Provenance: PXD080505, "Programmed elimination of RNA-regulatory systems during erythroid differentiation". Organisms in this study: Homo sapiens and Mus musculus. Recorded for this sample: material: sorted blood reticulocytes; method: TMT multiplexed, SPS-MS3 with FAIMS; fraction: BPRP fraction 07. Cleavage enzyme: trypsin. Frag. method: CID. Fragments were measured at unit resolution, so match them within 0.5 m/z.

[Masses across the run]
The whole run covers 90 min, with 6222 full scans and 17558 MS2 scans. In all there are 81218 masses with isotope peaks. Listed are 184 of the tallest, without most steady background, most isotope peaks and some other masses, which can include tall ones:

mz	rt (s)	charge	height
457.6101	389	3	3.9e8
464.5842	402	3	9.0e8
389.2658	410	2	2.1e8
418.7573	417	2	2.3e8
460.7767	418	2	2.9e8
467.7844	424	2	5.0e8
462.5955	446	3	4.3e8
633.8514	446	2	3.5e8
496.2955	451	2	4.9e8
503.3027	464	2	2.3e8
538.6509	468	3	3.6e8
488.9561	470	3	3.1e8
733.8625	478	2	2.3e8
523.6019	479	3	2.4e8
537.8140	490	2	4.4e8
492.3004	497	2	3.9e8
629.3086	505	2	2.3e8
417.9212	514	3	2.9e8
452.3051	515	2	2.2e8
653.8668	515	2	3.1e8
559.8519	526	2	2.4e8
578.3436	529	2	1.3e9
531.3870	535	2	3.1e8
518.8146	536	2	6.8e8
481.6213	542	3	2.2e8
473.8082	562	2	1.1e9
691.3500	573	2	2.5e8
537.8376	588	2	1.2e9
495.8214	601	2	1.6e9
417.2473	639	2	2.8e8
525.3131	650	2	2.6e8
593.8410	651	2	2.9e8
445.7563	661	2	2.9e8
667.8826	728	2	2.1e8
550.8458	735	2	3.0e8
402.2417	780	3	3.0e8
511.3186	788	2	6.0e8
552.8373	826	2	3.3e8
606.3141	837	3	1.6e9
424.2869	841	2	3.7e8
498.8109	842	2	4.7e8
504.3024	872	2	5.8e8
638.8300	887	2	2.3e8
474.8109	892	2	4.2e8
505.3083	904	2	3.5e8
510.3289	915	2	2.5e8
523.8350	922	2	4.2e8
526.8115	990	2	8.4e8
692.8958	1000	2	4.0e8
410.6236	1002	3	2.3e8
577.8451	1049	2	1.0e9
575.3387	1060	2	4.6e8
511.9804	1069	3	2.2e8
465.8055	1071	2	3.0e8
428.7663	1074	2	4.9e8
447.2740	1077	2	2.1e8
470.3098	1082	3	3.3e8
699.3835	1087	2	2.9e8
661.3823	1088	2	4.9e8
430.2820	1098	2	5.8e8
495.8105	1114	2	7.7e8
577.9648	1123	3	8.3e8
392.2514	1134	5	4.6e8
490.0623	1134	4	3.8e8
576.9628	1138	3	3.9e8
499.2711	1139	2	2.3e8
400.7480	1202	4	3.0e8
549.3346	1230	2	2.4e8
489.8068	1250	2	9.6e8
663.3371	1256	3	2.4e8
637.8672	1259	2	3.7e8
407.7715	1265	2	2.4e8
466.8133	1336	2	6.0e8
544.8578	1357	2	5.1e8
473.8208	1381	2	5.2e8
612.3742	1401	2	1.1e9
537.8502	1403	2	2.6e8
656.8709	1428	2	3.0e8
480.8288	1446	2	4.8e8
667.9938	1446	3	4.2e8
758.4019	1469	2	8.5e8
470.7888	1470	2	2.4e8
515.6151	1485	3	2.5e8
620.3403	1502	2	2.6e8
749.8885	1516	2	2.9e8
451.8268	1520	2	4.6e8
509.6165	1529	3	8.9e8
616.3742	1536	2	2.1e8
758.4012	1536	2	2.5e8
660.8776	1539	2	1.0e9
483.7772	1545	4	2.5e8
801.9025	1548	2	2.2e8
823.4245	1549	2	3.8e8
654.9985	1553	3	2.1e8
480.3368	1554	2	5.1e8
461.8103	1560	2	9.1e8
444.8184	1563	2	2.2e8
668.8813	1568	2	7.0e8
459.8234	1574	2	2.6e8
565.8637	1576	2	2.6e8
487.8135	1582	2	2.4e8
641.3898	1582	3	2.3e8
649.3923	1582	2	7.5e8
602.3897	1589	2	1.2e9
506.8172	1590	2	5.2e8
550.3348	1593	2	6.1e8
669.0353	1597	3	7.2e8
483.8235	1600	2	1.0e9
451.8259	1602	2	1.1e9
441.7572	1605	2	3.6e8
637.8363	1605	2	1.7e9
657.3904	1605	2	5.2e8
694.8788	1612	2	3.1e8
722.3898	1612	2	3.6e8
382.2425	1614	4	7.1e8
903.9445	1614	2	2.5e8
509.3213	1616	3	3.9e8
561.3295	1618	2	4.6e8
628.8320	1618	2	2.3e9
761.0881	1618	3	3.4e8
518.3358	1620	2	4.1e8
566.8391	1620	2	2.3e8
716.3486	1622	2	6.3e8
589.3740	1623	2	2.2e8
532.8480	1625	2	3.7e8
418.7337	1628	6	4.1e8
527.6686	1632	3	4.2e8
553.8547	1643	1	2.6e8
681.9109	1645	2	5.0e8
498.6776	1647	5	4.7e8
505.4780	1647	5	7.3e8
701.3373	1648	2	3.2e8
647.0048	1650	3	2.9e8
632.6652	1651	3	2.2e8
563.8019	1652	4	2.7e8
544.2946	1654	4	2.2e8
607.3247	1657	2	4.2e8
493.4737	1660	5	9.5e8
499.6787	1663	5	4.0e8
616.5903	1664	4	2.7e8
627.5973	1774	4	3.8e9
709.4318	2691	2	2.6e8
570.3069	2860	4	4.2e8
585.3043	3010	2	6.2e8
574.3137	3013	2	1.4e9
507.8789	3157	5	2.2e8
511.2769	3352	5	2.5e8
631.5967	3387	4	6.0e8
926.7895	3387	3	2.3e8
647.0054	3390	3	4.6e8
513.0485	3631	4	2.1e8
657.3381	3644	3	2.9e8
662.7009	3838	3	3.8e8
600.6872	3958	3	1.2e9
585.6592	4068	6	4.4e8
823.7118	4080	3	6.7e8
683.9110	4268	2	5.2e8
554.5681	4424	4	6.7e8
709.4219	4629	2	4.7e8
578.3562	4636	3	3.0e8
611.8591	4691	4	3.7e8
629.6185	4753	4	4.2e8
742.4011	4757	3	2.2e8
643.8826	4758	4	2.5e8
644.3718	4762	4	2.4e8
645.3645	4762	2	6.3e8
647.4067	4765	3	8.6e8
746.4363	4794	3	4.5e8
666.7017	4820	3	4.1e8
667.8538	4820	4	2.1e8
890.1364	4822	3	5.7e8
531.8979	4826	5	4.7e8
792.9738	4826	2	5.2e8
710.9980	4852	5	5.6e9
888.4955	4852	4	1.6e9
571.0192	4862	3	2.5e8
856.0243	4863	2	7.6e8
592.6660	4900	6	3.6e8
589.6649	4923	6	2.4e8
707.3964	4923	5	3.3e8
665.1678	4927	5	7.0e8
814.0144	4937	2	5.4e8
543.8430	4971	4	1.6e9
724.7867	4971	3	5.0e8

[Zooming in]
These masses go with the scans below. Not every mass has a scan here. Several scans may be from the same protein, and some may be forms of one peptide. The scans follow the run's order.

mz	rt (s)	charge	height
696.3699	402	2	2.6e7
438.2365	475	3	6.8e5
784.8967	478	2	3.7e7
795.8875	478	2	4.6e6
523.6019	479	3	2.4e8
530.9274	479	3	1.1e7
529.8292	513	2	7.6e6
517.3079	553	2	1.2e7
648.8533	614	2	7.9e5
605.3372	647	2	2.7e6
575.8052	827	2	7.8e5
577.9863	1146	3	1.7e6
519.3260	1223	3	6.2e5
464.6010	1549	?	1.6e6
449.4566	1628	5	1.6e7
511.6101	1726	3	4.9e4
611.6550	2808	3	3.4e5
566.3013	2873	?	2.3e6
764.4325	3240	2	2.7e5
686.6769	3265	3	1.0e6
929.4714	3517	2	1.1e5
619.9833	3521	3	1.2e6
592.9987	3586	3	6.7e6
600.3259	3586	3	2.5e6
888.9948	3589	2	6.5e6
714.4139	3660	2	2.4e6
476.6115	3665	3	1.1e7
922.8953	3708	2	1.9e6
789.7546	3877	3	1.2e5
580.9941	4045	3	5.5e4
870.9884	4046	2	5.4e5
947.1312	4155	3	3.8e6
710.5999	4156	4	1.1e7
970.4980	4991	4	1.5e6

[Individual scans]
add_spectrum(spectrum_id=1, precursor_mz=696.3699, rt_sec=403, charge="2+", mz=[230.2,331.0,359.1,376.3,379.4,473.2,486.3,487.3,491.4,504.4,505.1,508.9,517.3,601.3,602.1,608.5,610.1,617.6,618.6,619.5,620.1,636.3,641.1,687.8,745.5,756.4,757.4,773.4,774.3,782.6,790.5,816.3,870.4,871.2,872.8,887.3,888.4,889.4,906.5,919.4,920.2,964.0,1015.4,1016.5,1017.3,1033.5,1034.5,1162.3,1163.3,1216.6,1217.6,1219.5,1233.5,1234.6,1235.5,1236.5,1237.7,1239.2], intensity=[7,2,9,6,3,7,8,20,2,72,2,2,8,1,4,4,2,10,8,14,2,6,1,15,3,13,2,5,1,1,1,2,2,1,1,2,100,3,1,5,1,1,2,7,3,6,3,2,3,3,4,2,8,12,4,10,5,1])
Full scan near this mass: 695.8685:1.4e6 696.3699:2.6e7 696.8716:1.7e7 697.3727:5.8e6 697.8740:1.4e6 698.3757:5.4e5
Candidate: (+229.16)-ENYHDQK(+229.16)
ID confidence: 99%
Fragment ions:
- y1, 376.3
- y2, 504.4
- y3, 619.5
- y4, 756.4
- y5, 919.4
- y6, 1033.5
- y6++, 517.3
- b1, 359.1
- b2, 473.2
- b3, 636.3
- b4, 773.4
- b5, 888.4
- y2-H2O, 486.3
- y2-NH3, 487.3
- b5-H2O, 870.4
- a4, 745.5
- y4 isotope, 757.4
- b4 isotope, 774.3
- b5 isotope, 889.4
- y6 isotope, 1034.5

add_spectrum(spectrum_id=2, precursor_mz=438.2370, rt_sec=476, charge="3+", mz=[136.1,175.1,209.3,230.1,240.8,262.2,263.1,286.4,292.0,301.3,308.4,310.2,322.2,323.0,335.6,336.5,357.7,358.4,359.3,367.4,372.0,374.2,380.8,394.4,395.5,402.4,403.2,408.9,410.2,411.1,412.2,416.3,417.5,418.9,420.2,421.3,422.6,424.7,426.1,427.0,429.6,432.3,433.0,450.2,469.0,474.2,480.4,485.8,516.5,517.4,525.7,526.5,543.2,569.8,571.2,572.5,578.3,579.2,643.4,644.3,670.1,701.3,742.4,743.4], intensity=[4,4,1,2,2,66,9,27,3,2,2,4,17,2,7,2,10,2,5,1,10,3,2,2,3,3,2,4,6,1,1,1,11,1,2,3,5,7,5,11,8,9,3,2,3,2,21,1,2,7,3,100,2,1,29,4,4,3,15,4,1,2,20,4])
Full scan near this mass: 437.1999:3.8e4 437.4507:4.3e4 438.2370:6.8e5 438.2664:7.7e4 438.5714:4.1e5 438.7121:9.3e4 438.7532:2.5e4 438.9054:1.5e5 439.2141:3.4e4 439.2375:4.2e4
Candidate: (+229.16)-LHYVHGDSR
ID confidence: 99%
Fragment ions:
- y1, 175.1
- y2, 262.2
- y5, 571.2
- y5++, 286.4
- y6++, 335.6
- y7++, 417.5
- b2, 480.4
- b3, 643.4
- b3++, 322.2
- b4, 742.4
- b4++, 372.0
- b7++, 526.5
- parent-H2O+++, 432.3
- imm(Y), 136.1
- b3 isotope, 644.3
- b4 isotope, 743.4

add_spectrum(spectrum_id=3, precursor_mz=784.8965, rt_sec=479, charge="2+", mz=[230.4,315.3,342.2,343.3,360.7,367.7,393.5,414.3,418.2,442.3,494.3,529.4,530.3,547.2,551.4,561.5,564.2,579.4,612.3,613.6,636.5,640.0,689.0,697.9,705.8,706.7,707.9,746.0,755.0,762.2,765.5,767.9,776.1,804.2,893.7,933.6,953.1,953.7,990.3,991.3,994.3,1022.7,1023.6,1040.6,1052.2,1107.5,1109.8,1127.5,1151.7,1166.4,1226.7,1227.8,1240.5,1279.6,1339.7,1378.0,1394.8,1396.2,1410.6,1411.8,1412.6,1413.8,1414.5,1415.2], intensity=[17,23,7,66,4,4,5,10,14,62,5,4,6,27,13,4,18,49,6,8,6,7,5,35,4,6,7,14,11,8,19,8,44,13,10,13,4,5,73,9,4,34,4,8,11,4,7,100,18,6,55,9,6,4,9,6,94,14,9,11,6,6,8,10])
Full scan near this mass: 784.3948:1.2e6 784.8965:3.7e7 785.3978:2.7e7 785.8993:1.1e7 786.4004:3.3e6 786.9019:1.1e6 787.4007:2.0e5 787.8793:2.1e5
Candidate: (+229.16)-LVHGEQEEQDR
ID confidence: 99%
Fragment ions:
- y3, 418.2
- y4, 547.2
- y6, 804.2
- y7, 933.6
- y8, 990.3
- y9, 1127.5
- y9++, 564.2
- y10, 1226.7
- b1, 343.3
- b2, 442.3
- b3, 579.4
- b4, 636.5
- b5, 765.5
- b6, 893.7
- b7, 1022.7
- b8, 1151.7
- b9, 1279.6
- b10, 1394.8
- b10++, 697.9
- y4-H2O, 529.4
- y4-NH3, 530.3
- b3-H2O, 561.5
- a1, 315.3
- a2, 414.3
- a3, 551.4
- parent-H2O++, 776.1
- y8 isotope, 991.3
- b7 isotope, 1023.6
- y10 isotope, 1227.8

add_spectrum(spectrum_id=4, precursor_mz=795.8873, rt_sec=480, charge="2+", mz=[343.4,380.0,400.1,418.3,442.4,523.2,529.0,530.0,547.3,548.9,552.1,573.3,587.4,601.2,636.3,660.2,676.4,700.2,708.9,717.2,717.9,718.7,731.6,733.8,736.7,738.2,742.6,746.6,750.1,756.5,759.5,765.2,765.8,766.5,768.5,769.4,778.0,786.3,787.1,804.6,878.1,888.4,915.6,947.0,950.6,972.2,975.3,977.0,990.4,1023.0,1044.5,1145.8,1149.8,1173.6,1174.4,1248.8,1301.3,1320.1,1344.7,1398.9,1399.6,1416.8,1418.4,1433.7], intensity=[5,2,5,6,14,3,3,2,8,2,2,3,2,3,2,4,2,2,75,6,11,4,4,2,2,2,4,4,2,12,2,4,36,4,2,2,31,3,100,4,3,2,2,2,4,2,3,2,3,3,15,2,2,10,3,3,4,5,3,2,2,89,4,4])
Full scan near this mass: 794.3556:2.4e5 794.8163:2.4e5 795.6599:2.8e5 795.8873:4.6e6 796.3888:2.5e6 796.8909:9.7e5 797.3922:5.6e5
Against scan 3, the neutral mass is about 21.98 Da heavier. The peaks in common include scan 3's b1, b2, y3, y4 and y6. Moved by the same mass, divided by the ion's charge: that scan's b6 to 915.6, b7 to 1044.5, b8 to 1173.6, b10 to 1416.8, b10++ to 708.9.
Candidate: (+229.16)-LVHGEQEEQDR with a sodium ion in place of a proton (+21.982 Da) (unlocalised)
ID confidence: 90%
Fragment ions:
- y3, 418.3
- y4, 547.3
- y5, 676.4
- y6, 804.6
- y10, 1248.8
- b1, 343.4
- b2, 442.4
- b6, 915.6
- b7, 1044.5
- b8, 1173.6
- b10, 1416.8
- b10++, 708.9
- y6-H2O, 786.3
- b10-NH3, 1399.6
- a5, 759.5
- parent-H2O++, 787.1

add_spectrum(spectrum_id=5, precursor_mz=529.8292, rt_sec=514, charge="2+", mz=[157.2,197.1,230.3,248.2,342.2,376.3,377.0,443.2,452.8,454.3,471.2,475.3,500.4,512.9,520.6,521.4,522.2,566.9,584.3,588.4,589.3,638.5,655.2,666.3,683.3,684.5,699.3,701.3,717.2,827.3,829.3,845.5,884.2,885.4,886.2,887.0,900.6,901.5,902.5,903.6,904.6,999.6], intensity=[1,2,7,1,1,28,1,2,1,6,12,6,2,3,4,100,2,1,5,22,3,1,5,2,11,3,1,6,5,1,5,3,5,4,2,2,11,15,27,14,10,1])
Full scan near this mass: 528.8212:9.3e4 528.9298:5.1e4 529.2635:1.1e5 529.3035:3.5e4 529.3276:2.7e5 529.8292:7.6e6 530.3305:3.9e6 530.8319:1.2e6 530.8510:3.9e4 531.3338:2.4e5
Candidate: RGQELVK(+229.16)
ID confidence: 99%
Fragment ions:
- y1, 376.3
- y2, 475.3
- y3, 588.4
- y5, 845.5
- y6, 902.5
- b4, 471.2
- b5, 584.3
- b6, 683.3
- b2-NH3, 197.1
- b4-NH3, 454.3
- y3 isotope, 589.3
- b6 isotope, 684.5
- y6 isotope, 903.6

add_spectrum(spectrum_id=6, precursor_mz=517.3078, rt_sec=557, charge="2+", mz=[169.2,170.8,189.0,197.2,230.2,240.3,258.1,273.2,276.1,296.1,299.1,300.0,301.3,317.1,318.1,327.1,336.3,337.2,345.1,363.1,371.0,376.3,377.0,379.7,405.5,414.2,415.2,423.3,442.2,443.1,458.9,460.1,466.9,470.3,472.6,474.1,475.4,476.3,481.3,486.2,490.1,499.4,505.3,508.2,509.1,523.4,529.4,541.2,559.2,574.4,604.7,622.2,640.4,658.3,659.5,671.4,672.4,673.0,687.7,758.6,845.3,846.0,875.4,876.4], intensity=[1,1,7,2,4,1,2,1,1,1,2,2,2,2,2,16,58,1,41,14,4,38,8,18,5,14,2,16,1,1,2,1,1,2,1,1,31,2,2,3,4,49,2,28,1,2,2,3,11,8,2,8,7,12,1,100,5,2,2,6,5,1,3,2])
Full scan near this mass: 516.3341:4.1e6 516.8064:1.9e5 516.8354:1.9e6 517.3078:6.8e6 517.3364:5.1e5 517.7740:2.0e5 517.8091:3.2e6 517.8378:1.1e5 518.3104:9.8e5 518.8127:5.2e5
Candidate: TSSSPVVK(+229.16)
ID confidence: 99%
Fragment ions:
- y1, 376.3
- y2, 475.4
- y3, 574.4
- y4, 671.4
- y4++, 336.3
- y5, 758.6
- y5++, 379.7
- y6++, 423.3
- b2, 189.0
- b4, 363.1
- b6, 559.2
- b7, 658.3
- y6-H2O++, 414.2
- b3-H2O, 258.1
- b4-H2O, 345.1
- b6-H2O, 541.2
- b7-H2O, 640.4
- parent-H2O++, 508.2
- y2 isotope, 476.3
- b7 isotope, 659.5
- y4 isotope, 672.4

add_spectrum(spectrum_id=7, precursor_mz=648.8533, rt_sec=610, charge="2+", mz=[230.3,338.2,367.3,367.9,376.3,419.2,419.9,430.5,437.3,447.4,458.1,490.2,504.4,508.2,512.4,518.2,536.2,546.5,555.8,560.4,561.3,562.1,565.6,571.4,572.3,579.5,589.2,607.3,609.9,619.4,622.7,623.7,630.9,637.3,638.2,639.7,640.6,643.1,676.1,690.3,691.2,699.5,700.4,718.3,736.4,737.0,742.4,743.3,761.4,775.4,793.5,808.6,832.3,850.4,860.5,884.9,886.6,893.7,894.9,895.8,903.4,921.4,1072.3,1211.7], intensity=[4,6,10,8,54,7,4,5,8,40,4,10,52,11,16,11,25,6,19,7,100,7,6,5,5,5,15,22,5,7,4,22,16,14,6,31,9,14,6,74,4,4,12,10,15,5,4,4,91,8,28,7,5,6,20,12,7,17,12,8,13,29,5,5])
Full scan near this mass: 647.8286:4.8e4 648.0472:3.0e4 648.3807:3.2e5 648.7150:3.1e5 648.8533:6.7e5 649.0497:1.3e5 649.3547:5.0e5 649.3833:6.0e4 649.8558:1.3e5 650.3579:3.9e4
Candidate: VSSYVAEGGAK(+229.16)
ID confidence: 99%
Fragment ions:
- y1, 376.3
- y2, 447.4
- y3, 504.4
- y4, 561.3
- y5, 690.3
- y6, 761.4
- y7, 860.5
- y8++, 512.4
- y9++, 555.8
- b4, 437.3
- b5, 536.2
- b6, 607.3
- b7, 736.4
- b8, 793.5
- b9, 850.4
- b10, 921.4
- b4-H2O, 419.2
- b5-H2O, 518.2
- b6-H2O, 589.2
- b7-H2O, 718.3
- b8-H2O, 775.4
- b9-H2O, 832.3
- b10-H2O, 903.4
- parent-H2O++, 639.7
- y5 isotope, 691.2

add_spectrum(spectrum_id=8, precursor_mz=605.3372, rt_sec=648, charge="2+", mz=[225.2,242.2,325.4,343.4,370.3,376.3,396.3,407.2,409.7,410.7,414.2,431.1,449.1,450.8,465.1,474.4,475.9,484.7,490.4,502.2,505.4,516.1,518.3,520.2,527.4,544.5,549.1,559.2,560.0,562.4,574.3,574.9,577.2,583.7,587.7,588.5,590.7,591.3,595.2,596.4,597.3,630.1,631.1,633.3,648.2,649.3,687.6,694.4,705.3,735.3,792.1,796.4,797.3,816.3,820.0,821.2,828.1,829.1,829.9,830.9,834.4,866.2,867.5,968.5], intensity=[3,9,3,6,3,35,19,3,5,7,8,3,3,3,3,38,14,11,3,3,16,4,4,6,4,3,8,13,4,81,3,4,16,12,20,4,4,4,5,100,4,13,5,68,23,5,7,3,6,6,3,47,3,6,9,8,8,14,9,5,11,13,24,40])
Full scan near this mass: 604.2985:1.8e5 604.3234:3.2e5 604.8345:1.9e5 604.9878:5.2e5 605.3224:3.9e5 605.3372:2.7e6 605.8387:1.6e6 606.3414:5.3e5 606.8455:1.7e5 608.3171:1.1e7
Candidate: LQTAYAGEK(+229.16)
ID confidence: 99%
Fragment ions:
- y1, 376.3
- y2, 505.4
- y3, 562.4
- y4, 633.3
- y5, 796.4
- y6, 867.5
- y7, 968.5
- y7++, 484.7
- b2, 242.2
- b4, 414.2
- b5, 577.2
- b6, 648.2
- b7, 705.3
- b8, 834.4
- y7-H2O++, 475.9
- b2-NH3, 225.2
- b4-H2O, 396.3
- b5-H2O, 559.2
- b8-H2O, 816.3
- parent-H2O++, 596.4
- b5-H2O isotope, 560.0
- b6 isotope, 649.3
- y5 isotope, 797.3

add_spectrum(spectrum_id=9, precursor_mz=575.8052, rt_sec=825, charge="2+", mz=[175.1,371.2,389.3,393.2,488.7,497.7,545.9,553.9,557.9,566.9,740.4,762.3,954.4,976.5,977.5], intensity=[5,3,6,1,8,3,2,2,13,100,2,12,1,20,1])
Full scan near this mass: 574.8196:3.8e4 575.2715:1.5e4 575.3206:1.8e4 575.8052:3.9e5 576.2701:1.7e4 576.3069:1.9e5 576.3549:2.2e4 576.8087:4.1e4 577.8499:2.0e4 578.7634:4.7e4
Candidate: (+229.16)-APQVDVDR with a sodium ion in place of a proton (+21.982 Da) (unlocalised)
ID confidence: 40%
Next best: anything else 60%
Fragment ions:
- y1, 175.1
- y3, 389.3
- b5, 762.3
- b7, 976.5
- y3-H2O, 371.2
- parent-H2O++, 566.9
- b7 isotope, 977.5

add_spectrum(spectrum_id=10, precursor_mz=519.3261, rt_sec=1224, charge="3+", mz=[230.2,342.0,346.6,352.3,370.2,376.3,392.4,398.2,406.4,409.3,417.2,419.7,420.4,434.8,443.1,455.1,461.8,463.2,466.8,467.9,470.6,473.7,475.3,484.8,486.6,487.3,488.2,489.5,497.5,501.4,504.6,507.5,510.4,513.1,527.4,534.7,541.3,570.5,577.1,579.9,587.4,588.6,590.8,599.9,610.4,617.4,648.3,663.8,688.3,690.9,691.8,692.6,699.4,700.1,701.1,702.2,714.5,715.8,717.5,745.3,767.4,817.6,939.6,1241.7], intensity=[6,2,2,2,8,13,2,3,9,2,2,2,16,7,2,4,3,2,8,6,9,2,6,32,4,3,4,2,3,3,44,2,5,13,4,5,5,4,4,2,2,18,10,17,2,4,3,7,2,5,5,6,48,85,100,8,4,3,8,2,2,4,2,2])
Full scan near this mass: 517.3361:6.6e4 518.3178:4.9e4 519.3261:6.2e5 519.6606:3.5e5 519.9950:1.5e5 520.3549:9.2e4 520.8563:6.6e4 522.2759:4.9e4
Candidate: unknown

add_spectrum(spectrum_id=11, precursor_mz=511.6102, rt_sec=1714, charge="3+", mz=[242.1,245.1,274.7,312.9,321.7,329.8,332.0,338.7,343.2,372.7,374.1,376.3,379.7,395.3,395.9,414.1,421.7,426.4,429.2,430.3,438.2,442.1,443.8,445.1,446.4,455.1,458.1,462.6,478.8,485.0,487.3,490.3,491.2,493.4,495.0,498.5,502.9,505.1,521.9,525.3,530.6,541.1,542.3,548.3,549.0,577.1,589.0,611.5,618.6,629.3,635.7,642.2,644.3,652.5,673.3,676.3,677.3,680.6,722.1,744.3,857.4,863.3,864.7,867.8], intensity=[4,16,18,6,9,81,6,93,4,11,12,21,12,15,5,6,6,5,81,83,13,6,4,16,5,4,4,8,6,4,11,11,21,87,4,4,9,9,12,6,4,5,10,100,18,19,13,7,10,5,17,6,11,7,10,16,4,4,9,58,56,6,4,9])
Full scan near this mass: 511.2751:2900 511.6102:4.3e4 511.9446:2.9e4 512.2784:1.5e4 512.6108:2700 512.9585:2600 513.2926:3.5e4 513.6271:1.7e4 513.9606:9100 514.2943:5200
Candidate: LMEADIAIQGDK(+229.16)
ID confidence: 99%
Fragment ions:
- y1, 376.3
- y2, 491.2
- y3, 548.3
- y3++, 274.7
- y4, 676.3
- y4++, 338.7
- y5++, 395.3
- y7++, 487.3
- b2, 245.1
- b3, 374.1
- b4, 445.1
- b6, 673.3
- b7, 744.3
- b7++, 372.7
- b8, 857.4
- b8++, 429.2
- b9++, 493.4
- b10++, 521.9
- y4 isotope, 677.3

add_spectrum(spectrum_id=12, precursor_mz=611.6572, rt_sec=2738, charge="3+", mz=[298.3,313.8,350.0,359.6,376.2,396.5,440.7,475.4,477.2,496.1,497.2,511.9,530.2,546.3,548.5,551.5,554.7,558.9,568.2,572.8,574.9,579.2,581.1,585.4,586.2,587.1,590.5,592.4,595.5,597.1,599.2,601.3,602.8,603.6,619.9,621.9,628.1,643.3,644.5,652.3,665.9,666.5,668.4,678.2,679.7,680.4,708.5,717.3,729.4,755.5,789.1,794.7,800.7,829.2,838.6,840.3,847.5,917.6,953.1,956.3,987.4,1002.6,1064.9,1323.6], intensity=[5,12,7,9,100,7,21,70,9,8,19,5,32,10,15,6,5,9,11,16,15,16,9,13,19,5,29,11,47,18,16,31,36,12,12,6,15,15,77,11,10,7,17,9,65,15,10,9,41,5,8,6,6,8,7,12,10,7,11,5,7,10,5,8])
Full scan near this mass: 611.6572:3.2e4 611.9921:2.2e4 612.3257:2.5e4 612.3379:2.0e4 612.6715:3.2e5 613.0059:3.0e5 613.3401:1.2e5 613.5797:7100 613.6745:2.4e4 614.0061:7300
Candidate: DGDLENPVLYNGAVK(+229.16)
ID confidence: 99%
Fragment ions:
- y1, 376.2
- y2, 475.4
- y3, 546.3
- y7++, 497.2
- y9++, 595.5
- y10++, 652.3
- b5, 530.2
- b8, 840.3
- b9++, 477.2
- b10++, 558.9
- b13++, 679.7
- b14++, 729.4
- y4-H2O, 585.4
- b12++ or b6, 644.5
- y5 or y11++, 717.3

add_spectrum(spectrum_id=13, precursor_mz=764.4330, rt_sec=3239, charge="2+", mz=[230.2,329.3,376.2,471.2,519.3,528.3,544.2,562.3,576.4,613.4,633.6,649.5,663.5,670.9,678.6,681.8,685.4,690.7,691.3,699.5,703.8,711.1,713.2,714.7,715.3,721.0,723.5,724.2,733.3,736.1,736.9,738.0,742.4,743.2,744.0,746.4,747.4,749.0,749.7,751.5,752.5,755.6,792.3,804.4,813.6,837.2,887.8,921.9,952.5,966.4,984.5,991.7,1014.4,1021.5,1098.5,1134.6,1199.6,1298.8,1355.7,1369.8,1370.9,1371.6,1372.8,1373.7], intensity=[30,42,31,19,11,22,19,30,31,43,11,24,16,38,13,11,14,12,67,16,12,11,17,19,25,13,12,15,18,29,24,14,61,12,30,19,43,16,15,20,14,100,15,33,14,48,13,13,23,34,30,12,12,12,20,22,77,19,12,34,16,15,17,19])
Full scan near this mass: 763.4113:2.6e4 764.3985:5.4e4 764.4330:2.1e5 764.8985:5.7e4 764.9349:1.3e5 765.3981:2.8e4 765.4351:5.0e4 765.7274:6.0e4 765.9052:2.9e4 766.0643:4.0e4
Candidate: (+229.16)-VTNFTSSWK(+229.16)
ID confidence: 99%
Fragment ions:
- y1, 376.2
- y2, 562.3
- y3, 649.5
- y5, 837.2
- y6, 984.5
- y7, 1098.5
- y8, 1199.6
- b1, 329.3
- b3, 544.2
- b4, 691.3
- b5, 792.3
- b7, 966.4
- parent-H2O++, 755.6

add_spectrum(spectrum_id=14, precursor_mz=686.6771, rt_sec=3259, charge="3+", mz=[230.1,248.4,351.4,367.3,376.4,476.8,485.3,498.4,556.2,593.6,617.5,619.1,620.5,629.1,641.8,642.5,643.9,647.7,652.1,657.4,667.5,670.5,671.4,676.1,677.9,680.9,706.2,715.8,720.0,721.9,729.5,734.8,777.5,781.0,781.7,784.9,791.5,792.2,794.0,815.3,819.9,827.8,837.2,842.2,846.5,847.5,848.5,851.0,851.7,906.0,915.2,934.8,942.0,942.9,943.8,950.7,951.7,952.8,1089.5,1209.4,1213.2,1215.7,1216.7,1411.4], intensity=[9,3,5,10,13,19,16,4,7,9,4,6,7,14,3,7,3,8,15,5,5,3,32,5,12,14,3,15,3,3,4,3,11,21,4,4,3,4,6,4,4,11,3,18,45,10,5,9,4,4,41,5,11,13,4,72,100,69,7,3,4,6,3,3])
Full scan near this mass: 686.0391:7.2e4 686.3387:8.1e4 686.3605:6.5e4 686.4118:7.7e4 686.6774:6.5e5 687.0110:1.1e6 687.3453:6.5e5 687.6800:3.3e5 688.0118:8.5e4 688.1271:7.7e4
Candidate: (+229.16)-HMMAFIEQEANEK(+229.16) with a sodium ion in place of a proton (+21.982 Da); the site is not settled
ID confidence: 90%
Fragment ions:
- y1, 376.4
- y10++, 715.8
- y11++, 781.0
- y12++, 846.5
- b1, 367.3
- b2, 498.4
- b3, 629.1
- b7++, 556.2
- b8++, 620.5
- b11++, 777.5
- b12++, 842.2
- parent-H2O+++, 680.9

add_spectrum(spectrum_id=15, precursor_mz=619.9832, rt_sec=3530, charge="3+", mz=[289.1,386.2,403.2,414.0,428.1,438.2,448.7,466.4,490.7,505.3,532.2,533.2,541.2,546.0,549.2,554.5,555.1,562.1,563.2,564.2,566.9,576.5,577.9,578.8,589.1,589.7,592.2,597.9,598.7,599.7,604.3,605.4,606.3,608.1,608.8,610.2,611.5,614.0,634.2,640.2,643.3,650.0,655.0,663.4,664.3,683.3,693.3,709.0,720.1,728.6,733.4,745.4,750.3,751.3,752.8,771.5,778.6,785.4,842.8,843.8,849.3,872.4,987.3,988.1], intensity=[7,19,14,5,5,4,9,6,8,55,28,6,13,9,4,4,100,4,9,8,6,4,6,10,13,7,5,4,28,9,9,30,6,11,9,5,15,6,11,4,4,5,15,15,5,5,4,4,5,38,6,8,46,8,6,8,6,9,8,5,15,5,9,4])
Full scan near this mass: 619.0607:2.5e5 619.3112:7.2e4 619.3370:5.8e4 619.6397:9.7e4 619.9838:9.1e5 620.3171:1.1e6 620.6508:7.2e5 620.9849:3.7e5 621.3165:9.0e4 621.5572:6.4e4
Candidate: K(+229.16)FEDFLVSMENNR
ID confidence: 98%
Fragment ions:
- y2, 289.1
- y3, 403.2
- y4, 532.2
- y5, 663.4
- y6, 750.3
- y7, 849.3
- b3, 634.2
- b5++, 448.7
- b8++, 598.7
- b10++, 728.6
- b11++, 785.4
- y3-NH3, 386.2
- b9-H2O++, 655.0
- b2 or b6++, 505.3
- b7++ or y9++, 555.1
- y4 isotope, 533.2
- y5 isotope, 664.3
- y6 isotope, 751.3

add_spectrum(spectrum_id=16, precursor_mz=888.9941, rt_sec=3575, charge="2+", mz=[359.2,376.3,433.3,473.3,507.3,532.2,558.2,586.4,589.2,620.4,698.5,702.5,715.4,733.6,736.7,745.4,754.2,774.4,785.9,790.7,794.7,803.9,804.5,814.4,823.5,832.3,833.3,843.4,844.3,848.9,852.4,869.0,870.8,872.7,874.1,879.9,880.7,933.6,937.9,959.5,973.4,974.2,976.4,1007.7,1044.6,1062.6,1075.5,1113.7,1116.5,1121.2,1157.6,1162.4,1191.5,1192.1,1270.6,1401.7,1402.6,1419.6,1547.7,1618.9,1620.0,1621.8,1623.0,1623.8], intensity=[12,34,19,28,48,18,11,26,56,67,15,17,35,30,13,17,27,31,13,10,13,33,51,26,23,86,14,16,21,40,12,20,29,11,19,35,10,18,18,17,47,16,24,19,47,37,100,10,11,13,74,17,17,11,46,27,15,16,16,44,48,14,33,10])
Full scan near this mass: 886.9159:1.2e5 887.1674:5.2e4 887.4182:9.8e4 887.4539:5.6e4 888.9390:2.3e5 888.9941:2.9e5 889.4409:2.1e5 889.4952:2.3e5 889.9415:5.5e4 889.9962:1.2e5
Candidate: (+229.16)-ENLEEEAIIMK(+229.16)
ID confidence: 99%
Fragment ions:
- y1, 376.3
- y2, 507.3
- y3, 620.4
- y4, 733.6
- y5, 804.5
- y6, 933.6
- y7, 1062.6
- y8, 1191.5
- b1, 359.2
- b2, 473.3
- b3, 586.4
- b4, 715.4
- b5, 844.3
- b6, 973.4
- b7, 1044.6
- b8, 1157.6
- b9, 1270.6
- b10, 1401.7
- b4-NH3, 698.5
- parent-H2O++, 879.9
- b10 isotope, 1402.6

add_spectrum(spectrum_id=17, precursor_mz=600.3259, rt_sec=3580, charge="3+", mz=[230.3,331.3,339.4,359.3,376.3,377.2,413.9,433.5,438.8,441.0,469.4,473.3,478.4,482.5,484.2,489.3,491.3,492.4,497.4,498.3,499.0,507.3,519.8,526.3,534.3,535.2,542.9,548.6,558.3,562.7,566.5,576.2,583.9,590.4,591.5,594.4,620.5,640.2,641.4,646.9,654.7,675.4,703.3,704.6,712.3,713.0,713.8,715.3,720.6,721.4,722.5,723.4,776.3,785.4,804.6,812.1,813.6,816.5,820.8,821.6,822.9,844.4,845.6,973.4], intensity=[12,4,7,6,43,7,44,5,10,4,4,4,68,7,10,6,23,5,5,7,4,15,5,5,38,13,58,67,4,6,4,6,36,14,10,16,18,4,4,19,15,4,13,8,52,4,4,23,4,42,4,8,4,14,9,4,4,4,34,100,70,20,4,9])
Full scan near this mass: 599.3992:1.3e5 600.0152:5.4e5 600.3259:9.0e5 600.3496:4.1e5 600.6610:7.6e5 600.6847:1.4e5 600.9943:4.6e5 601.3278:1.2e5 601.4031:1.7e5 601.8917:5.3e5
Relative to scan 16, the neutral mass is about 21.98 Da heavier. Shared peaks include that scan's b2, b4, b5, y1, y2, y3 and y5.
Candidate: (+229.16)-ENLEEEAIIMK(+229.16) + a sodium ion in place of a proton (+21.982 Da) (site open)
ID confidence: 90%
Fragment ions:
- y1, 376.3
- y2, 507.3
- y3, 620.5
- y5, 804.6
- y6++, 478.4
- y7++, 542.9
- b2, 473.3
- b4, 715.3
- b5, 844.4
- b6++, 498.3
- b8++, 590.4
- b9++, 646.9
- b10++, 712.3
- b5-H2O++, 413.9
- b10-H2O++, 703.3
- a1, 331.3
- a3, 558.3
- parent-H2O+++, 594.4
- y1 isotope, 377.2
- b5 isotope, 845.6

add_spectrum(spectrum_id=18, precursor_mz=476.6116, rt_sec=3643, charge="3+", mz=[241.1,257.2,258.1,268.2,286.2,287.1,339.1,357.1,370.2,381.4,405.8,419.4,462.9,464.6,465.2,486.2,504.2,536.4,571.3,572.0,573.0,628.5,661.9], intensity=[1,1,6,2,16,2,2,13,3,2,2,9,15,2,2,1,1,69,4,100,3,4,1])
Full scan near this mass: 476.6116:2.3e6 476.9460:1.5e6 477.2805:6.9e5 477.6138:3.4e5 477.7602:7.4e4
Candidate: DGLAFNALIHK(+229.16)
ID confidence: 99%
Fragment ions:
- y4++, 370.2
- y5++, 405.8
- y6++, 462.9
- y7++, 536.4
- y8++, 572.0
- y9++, 628.5
- y9+++, 419.4
- b3, 286.2
- b4, 357.1
- b3-H2O, 268.2
- a3, 258.1

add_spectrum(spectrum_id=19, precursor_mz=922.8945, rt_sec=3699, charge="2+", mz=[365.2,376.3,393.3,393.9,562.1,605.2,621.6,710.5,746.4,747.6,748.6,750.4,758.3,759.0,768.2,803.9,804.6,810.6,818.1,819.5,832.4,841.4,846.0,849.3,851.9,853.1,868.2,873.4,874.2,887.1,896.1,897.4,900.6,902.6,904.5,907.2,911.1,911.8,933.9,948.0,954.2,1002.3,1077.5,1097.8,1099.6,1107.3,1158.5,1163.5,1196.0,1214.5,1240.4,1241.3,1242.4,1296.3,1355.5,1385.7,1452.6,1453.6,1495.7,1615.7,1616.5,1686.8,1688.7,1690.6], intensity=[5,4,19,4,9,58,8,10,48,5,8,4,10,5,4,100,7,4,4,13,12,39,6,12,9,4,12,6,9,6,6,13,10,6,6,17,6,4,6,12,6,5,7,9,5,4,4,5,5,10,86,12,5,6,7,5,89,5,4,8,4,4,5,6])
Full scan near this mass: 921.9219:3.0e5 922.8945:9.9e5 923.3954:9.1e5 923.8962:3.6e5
Candidate: (+229.16)-YPDYEVTWADDGY + a sodium ion in place of a proton (+21.982 Da) (site open)
ID confidence: 90%
Fragment ions:
- y3, 376.3
- y5, 562.1
- y7, 849.3
- y9, 1077.5
- y10, 1240.4
- y11, 1355.5
- y12, 1452.6
- b1, 393.3
- b3, 605.2
- b4, 768.2
- b5, 897.4
- b7, 1097.8
- b4-H2O, 750.4
- a1, 365.2
- y10 isotope, 1241.3
- y12 isotope, 1453.6

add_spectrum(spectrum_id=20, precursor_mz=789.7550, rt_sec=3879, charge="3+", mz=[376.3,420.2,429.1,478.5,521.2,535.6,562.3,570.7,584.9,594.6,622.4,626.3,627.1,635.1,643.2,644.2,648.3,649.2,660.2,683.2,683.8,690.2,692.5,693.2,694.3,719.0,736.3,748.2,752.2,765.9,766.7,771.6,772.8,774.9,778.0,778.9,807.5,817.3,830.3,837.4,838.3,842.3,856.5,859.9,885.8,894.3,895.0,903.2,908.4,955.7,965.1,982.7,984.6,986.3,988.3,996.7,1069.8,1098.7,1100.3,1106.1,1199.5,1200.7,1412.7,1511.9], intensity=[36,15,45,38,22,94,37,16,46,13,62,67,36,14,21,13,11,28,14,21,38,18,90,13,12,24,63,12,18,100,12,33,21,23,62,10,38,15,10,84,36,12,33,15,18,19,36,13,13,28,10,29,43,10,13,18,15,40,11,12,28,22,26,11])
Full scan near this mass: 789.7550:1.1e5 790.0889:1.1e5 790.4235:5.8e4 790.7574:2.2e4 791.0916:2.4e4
Against scan 13, this peptide measures about 839.39 Da heavier. Shared peaks include scan 13's y1, y2, y5, y6, y7 and y8.
Candidate: (+229.16)-TAGYPHVNVTNFTSSWK(+229.16)
ID confidence: 99%
Fragment ions:
- y1, 376.3
- y2, 562.3
- y4, 736.3
- y5, 837.4
- y6, 984.6
- y7, 1098.7
- y8, 1199.5
- y10, 1412.7
- y11, 1511.9
- b4, 622.4
- b6, 856.5
- b6++, 429.1
- b7++, 478.5
- b8++, 535.6
- b9++, 584.9
- b11++, 692.5
- b12++, 765.9
- b14++, 859.9
- b16++, 996.7
- b13-H2O++, 807.5
- y5 isotope, 838.3
- y8 isotope, 1200.7

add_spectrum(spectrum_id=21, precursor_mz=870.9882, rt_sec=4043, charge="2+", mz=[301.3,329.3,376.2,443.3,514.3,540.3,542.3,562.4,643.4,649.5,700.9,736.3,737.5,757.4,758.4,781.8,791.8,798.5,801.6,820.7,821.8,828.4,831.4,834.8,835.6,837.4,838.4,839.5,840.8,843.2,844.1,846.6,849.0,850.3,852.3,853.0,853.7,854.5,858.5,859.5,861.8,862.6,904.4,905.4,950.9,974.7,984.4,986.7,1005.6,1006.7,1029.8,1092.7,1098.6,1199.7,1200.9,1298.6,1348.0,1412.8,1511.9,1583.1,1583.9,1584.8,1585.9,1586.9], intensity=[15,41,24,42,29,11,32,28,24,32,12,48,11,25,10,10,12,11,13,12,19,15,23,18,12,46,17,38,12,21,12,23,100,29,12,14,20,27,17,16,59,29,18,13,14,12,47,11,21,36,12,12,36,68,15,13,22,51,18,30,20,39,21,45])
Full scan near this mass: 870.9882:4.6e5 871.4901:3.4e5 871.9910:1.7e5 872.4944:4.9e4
Against scan 13, the neutral mass is about 213.11 Da heavier. Shared peaks include that scan's b1, y1, y2, y3, y5, y6, y7 and y8. Moved by the same mass: that scan's b3 to 757.4 (b5 here), b4 to 904.4 (b6 here), b5 to 1005.6 (b7 here).
Candidate: (+229.16)-VNVTNFTSSWK(+229.16)
ID confidence: 99%
Fragment ions:
- y1, 376.2
- y2, 562.4
- y3, 649.5
- y4, 736.3
- y5, 837.4
- y6, 984.4
- y7, 1098.6
- y8, 1199.7
- y9, 1298.6
- y10, 1412.8
- b1, 329.3
- b2, 443.3
- b3, 542.3
- b4, 643.4
- b5, 757.4
- b6, 904.4
- b7, 1005.6
- b8, 1092.7
- a1, 301.3
- a3, 514.3
- parent-H2O++, 861.8
- y4 isotope, 737.5
- b5 isotope, 758.4
- y5 isotope, 838.4
- b6 isotope, 905.4

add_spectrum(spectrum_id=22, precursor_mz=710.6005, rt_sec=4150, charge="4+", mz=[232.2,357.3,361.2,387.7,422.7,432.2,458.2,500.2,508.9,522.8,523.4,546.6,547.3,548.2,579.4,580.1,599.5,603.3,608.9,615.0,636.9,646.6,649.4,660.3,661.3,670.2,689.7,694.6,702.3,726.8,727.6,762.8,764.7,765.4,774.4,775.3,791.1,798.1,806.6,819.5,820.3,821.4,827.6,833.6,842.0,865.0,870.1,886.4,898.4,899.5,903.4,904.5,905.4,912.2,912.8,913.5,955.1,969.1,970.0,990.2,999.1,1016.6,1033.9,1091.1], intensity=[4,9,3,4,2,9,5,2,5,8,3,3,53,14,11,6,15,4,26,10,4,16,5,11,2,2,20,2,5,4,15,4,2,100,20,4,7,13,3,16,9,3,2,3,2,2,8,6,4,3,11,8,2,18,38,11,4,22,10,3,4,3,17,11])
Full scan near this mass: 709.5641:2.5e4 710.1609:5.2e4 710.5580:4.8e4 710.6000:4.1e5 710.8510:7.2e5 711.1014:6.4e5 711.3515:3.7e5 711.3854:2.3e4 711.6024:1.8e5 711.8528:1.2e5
Candidate: (+229.16)-HQAFMAELASHQGWLENIDAEGR
ID confidence: 99%
Fragment ions:
- y2, 232.2
- y3, 361.2
- y4, 432.2
- y5, 547.3
- y6, 660.3
- y7, 774.4
- y7++, 387.7
- y8, 903.4
- y9, 1016.6
- y12++, 694.6
- y13++, 762.8
- y14++, 806.6
- y15++, 842.0
- y16+++, 599.5
- b4++, 357.3
- b5++, 422.7
- b6++, 458.2
- b7++, 522.8
- b8++, 579.4
- b9++, 615.0
- b11++, 726.8
- b12++, 791.1
- b13++, 819.5
- b14++, 912.8
- b14+++, 608.9
- b15++, 969.1
- b15+++, 646.6
- b16++, 1033.9
- b16+++, 689.7
- b18+++, 765.4
- y8-NH3, 886.4
- y5 isotope, 548.2
- y6 isotope, 661.3
- y7 isotope, 775.3

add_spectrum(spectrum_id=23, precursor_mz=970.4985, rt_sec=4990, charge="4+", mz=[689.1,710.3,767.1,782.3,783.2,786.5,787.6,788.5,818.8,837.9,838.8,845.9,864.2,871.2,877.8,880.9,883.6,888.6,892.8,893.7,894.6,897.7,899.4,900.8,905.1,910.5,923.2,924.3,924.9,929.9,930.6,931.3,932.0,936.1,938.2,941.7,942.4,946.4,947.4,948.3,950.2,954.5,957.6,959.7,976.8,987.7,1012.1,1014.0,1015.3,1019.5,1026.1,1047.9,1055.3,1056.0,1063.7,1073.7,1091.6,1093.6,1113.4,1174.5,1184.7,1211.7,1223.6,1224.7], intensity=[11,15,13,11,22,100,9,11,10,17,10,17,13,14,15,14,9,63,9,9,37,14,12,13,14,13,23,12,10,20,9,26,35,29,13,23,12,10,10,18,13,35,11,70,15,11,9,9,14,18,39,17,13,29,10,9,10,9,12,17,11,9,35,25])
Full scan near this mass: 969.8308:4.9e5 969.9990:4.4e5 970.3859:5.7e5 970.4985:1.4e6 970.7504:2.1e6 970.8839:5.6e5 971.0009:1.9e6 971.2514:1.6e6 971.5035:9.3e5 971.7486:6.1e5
Candidate: (+229.16)-ILDPNSGEPAPVLSS(+79.97)PTPTDLSTFLSFPSPEK(+229.16)
ID confidence: 30%
Next best: (+229.16)-ILDPNSGEPAPVLS(+79.97)SPTPTDLSTFLSFPSPEK(+229.16) 5%; anything else 65%
The doubt is over which residue is modified.
Fragment ions for the first candidate:
- y5, 786.5
- b10, 1223.6
- b16-H3PO4++, 893.7
- parent-H3PO4++++, 946.4
- y5 isotope, 787.6
- b10 isotope, 1224.7

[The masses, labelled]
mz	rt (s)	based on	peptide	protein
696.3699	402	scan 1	(+229.16)-ENYHDQK(+229.16)	Sptb
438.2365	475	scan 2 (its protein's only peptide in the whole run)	(+229.16)-LHYVHGDSR	Lrrc14 (rests on one peptide)
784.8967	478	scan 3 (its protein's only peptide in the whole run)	(+229.16)-LVHGEQEEQDR	Ahsp (rests on one peptide)
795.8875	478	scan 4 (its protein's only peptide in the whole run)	(+229.16)-LVHGEQEEQDR plus a sodium ion in place of a proton (+21.982 Da), site not determined	Ahsp (rests on one peptide)
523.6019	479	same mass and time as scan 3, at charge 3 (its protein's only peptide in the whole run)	(+229.16)-LVHGEQEEQDR	Ahsp (rests on one peptide)
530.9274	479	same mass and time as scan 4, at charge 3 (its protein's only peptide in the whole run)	(+229.16)-LVHGEQEEQDR plus a sodium ion in place of a proton (+21.982 Da), site not determined	Ahsp (rests on one peptide)
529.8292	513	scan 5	RGQELVK(+229.16)	Sptb
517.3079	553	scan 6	TSSSPVVK(+229.16)	-
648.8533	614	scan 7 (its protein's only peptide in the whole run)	VSSYVAEGGAK(+229.16)	Aldh16a1 (rests on one peptide)
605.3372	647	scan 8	LQTAYAGEK(+229.16)	Sptb
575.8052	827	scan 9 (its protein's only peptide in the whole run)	(+229.16)-APQVDVDR plus a sodium ion in place of a proton (+21.982 Da), site not determined (only a guess)	Gars1, if the peptide is right (rests on one peptide)
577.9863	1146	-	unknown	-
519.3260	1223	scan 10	unknown	-
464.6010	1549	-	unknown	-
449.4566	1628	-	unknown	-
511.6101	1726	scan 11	LMEADIAIQGDK(+229.16)	Sptb
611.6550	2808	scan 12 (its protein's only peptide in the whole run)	DGDLENPVLYNGAVK(+229.16)	Erp29 (rests on one peptide)
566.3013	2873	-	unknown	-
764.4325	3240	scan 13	(+229.16)-VTNFTSSWK(+229.16)	Sptb
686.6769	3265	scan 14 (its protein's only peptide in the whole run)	(+229.16)-HMMAFIEQEANEK(+229.16) + a sodium ion in place of a proton (+21.982 Da) (site open)	Atp6v1e1 (or a close relative) (rests on one peptide)
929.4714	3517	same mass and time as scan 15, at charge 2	K(+229.16)FEDFLVSMENNR	Sptb
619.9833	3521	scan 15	K(+229.16)FEDFLVSMENNR	Sptb
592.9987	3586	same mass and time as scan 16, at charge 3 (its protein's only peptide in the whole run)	(+229.16)-ENLEEEAIIMK(+229.16)	Ndufa13 (rests on one peptide)
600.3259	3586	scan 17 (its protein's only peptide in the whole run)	(+229.16)-ENLEEEAIIMK(+229.16) with a sodium ion in place of a proton (+21.982 Da); the site is not settled	Ndufa13 (rests on one peptide)
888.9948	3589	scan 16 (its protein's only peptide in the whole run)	(+229.16)-ENLEEEAIIMK(+229.16)	Ndufa13 (rests on one peptide)
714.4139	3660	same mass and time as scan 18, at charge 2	DGLAFNALIHK(+229.16)	Sptb
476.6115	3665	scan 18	DGLAFNALIHK(+229.16)	Sptb
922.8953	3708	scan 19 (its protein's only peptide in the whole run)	(+229.16)-YPDYEVTWADDGY, carrying a sodium ion in place of a proton (+21.982 Da) at an undetermined site	Phpt1 (rests on one peptide)
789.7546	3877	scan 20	(+229.16)-TAGYPHVNVTNFTSSWK(+229.16)	Sptb
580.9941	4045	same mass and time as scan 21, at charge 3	(+229.16)-VNVTNFTSSWK(+229.16)	Sptb
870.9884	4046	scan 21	(+229.16)-VNVTNFTSSWK(+229.16)	Sptb
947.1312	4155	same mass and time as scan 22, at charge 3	(+229.16)-HQAFMAELASHQGWLENIDAEGR	Sptb
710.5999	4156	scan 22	(+229.16)-HQAFMAELASHQGWLENIDAEGR	Sptb
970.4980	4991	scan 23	(+229.16)-ILDPNSGEPAPVLSS(+79.97)PTPTDLSTFLSFPSPEK(+229.16) (only a guess)	Rangap1, if the peptide is right

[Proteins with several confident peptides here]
- Scans 1, 5, 8, 11, 13, 15, 18, 20, 21 and 22: 10 peptides of Spectrin beta chain, erythrocytic (Sptb, P15508). These scans cover residues 187-214, 483-489, 564-575, 1201-1213, 1307-1329, 1532-1538 and 1853-1861 of its 2128 residues.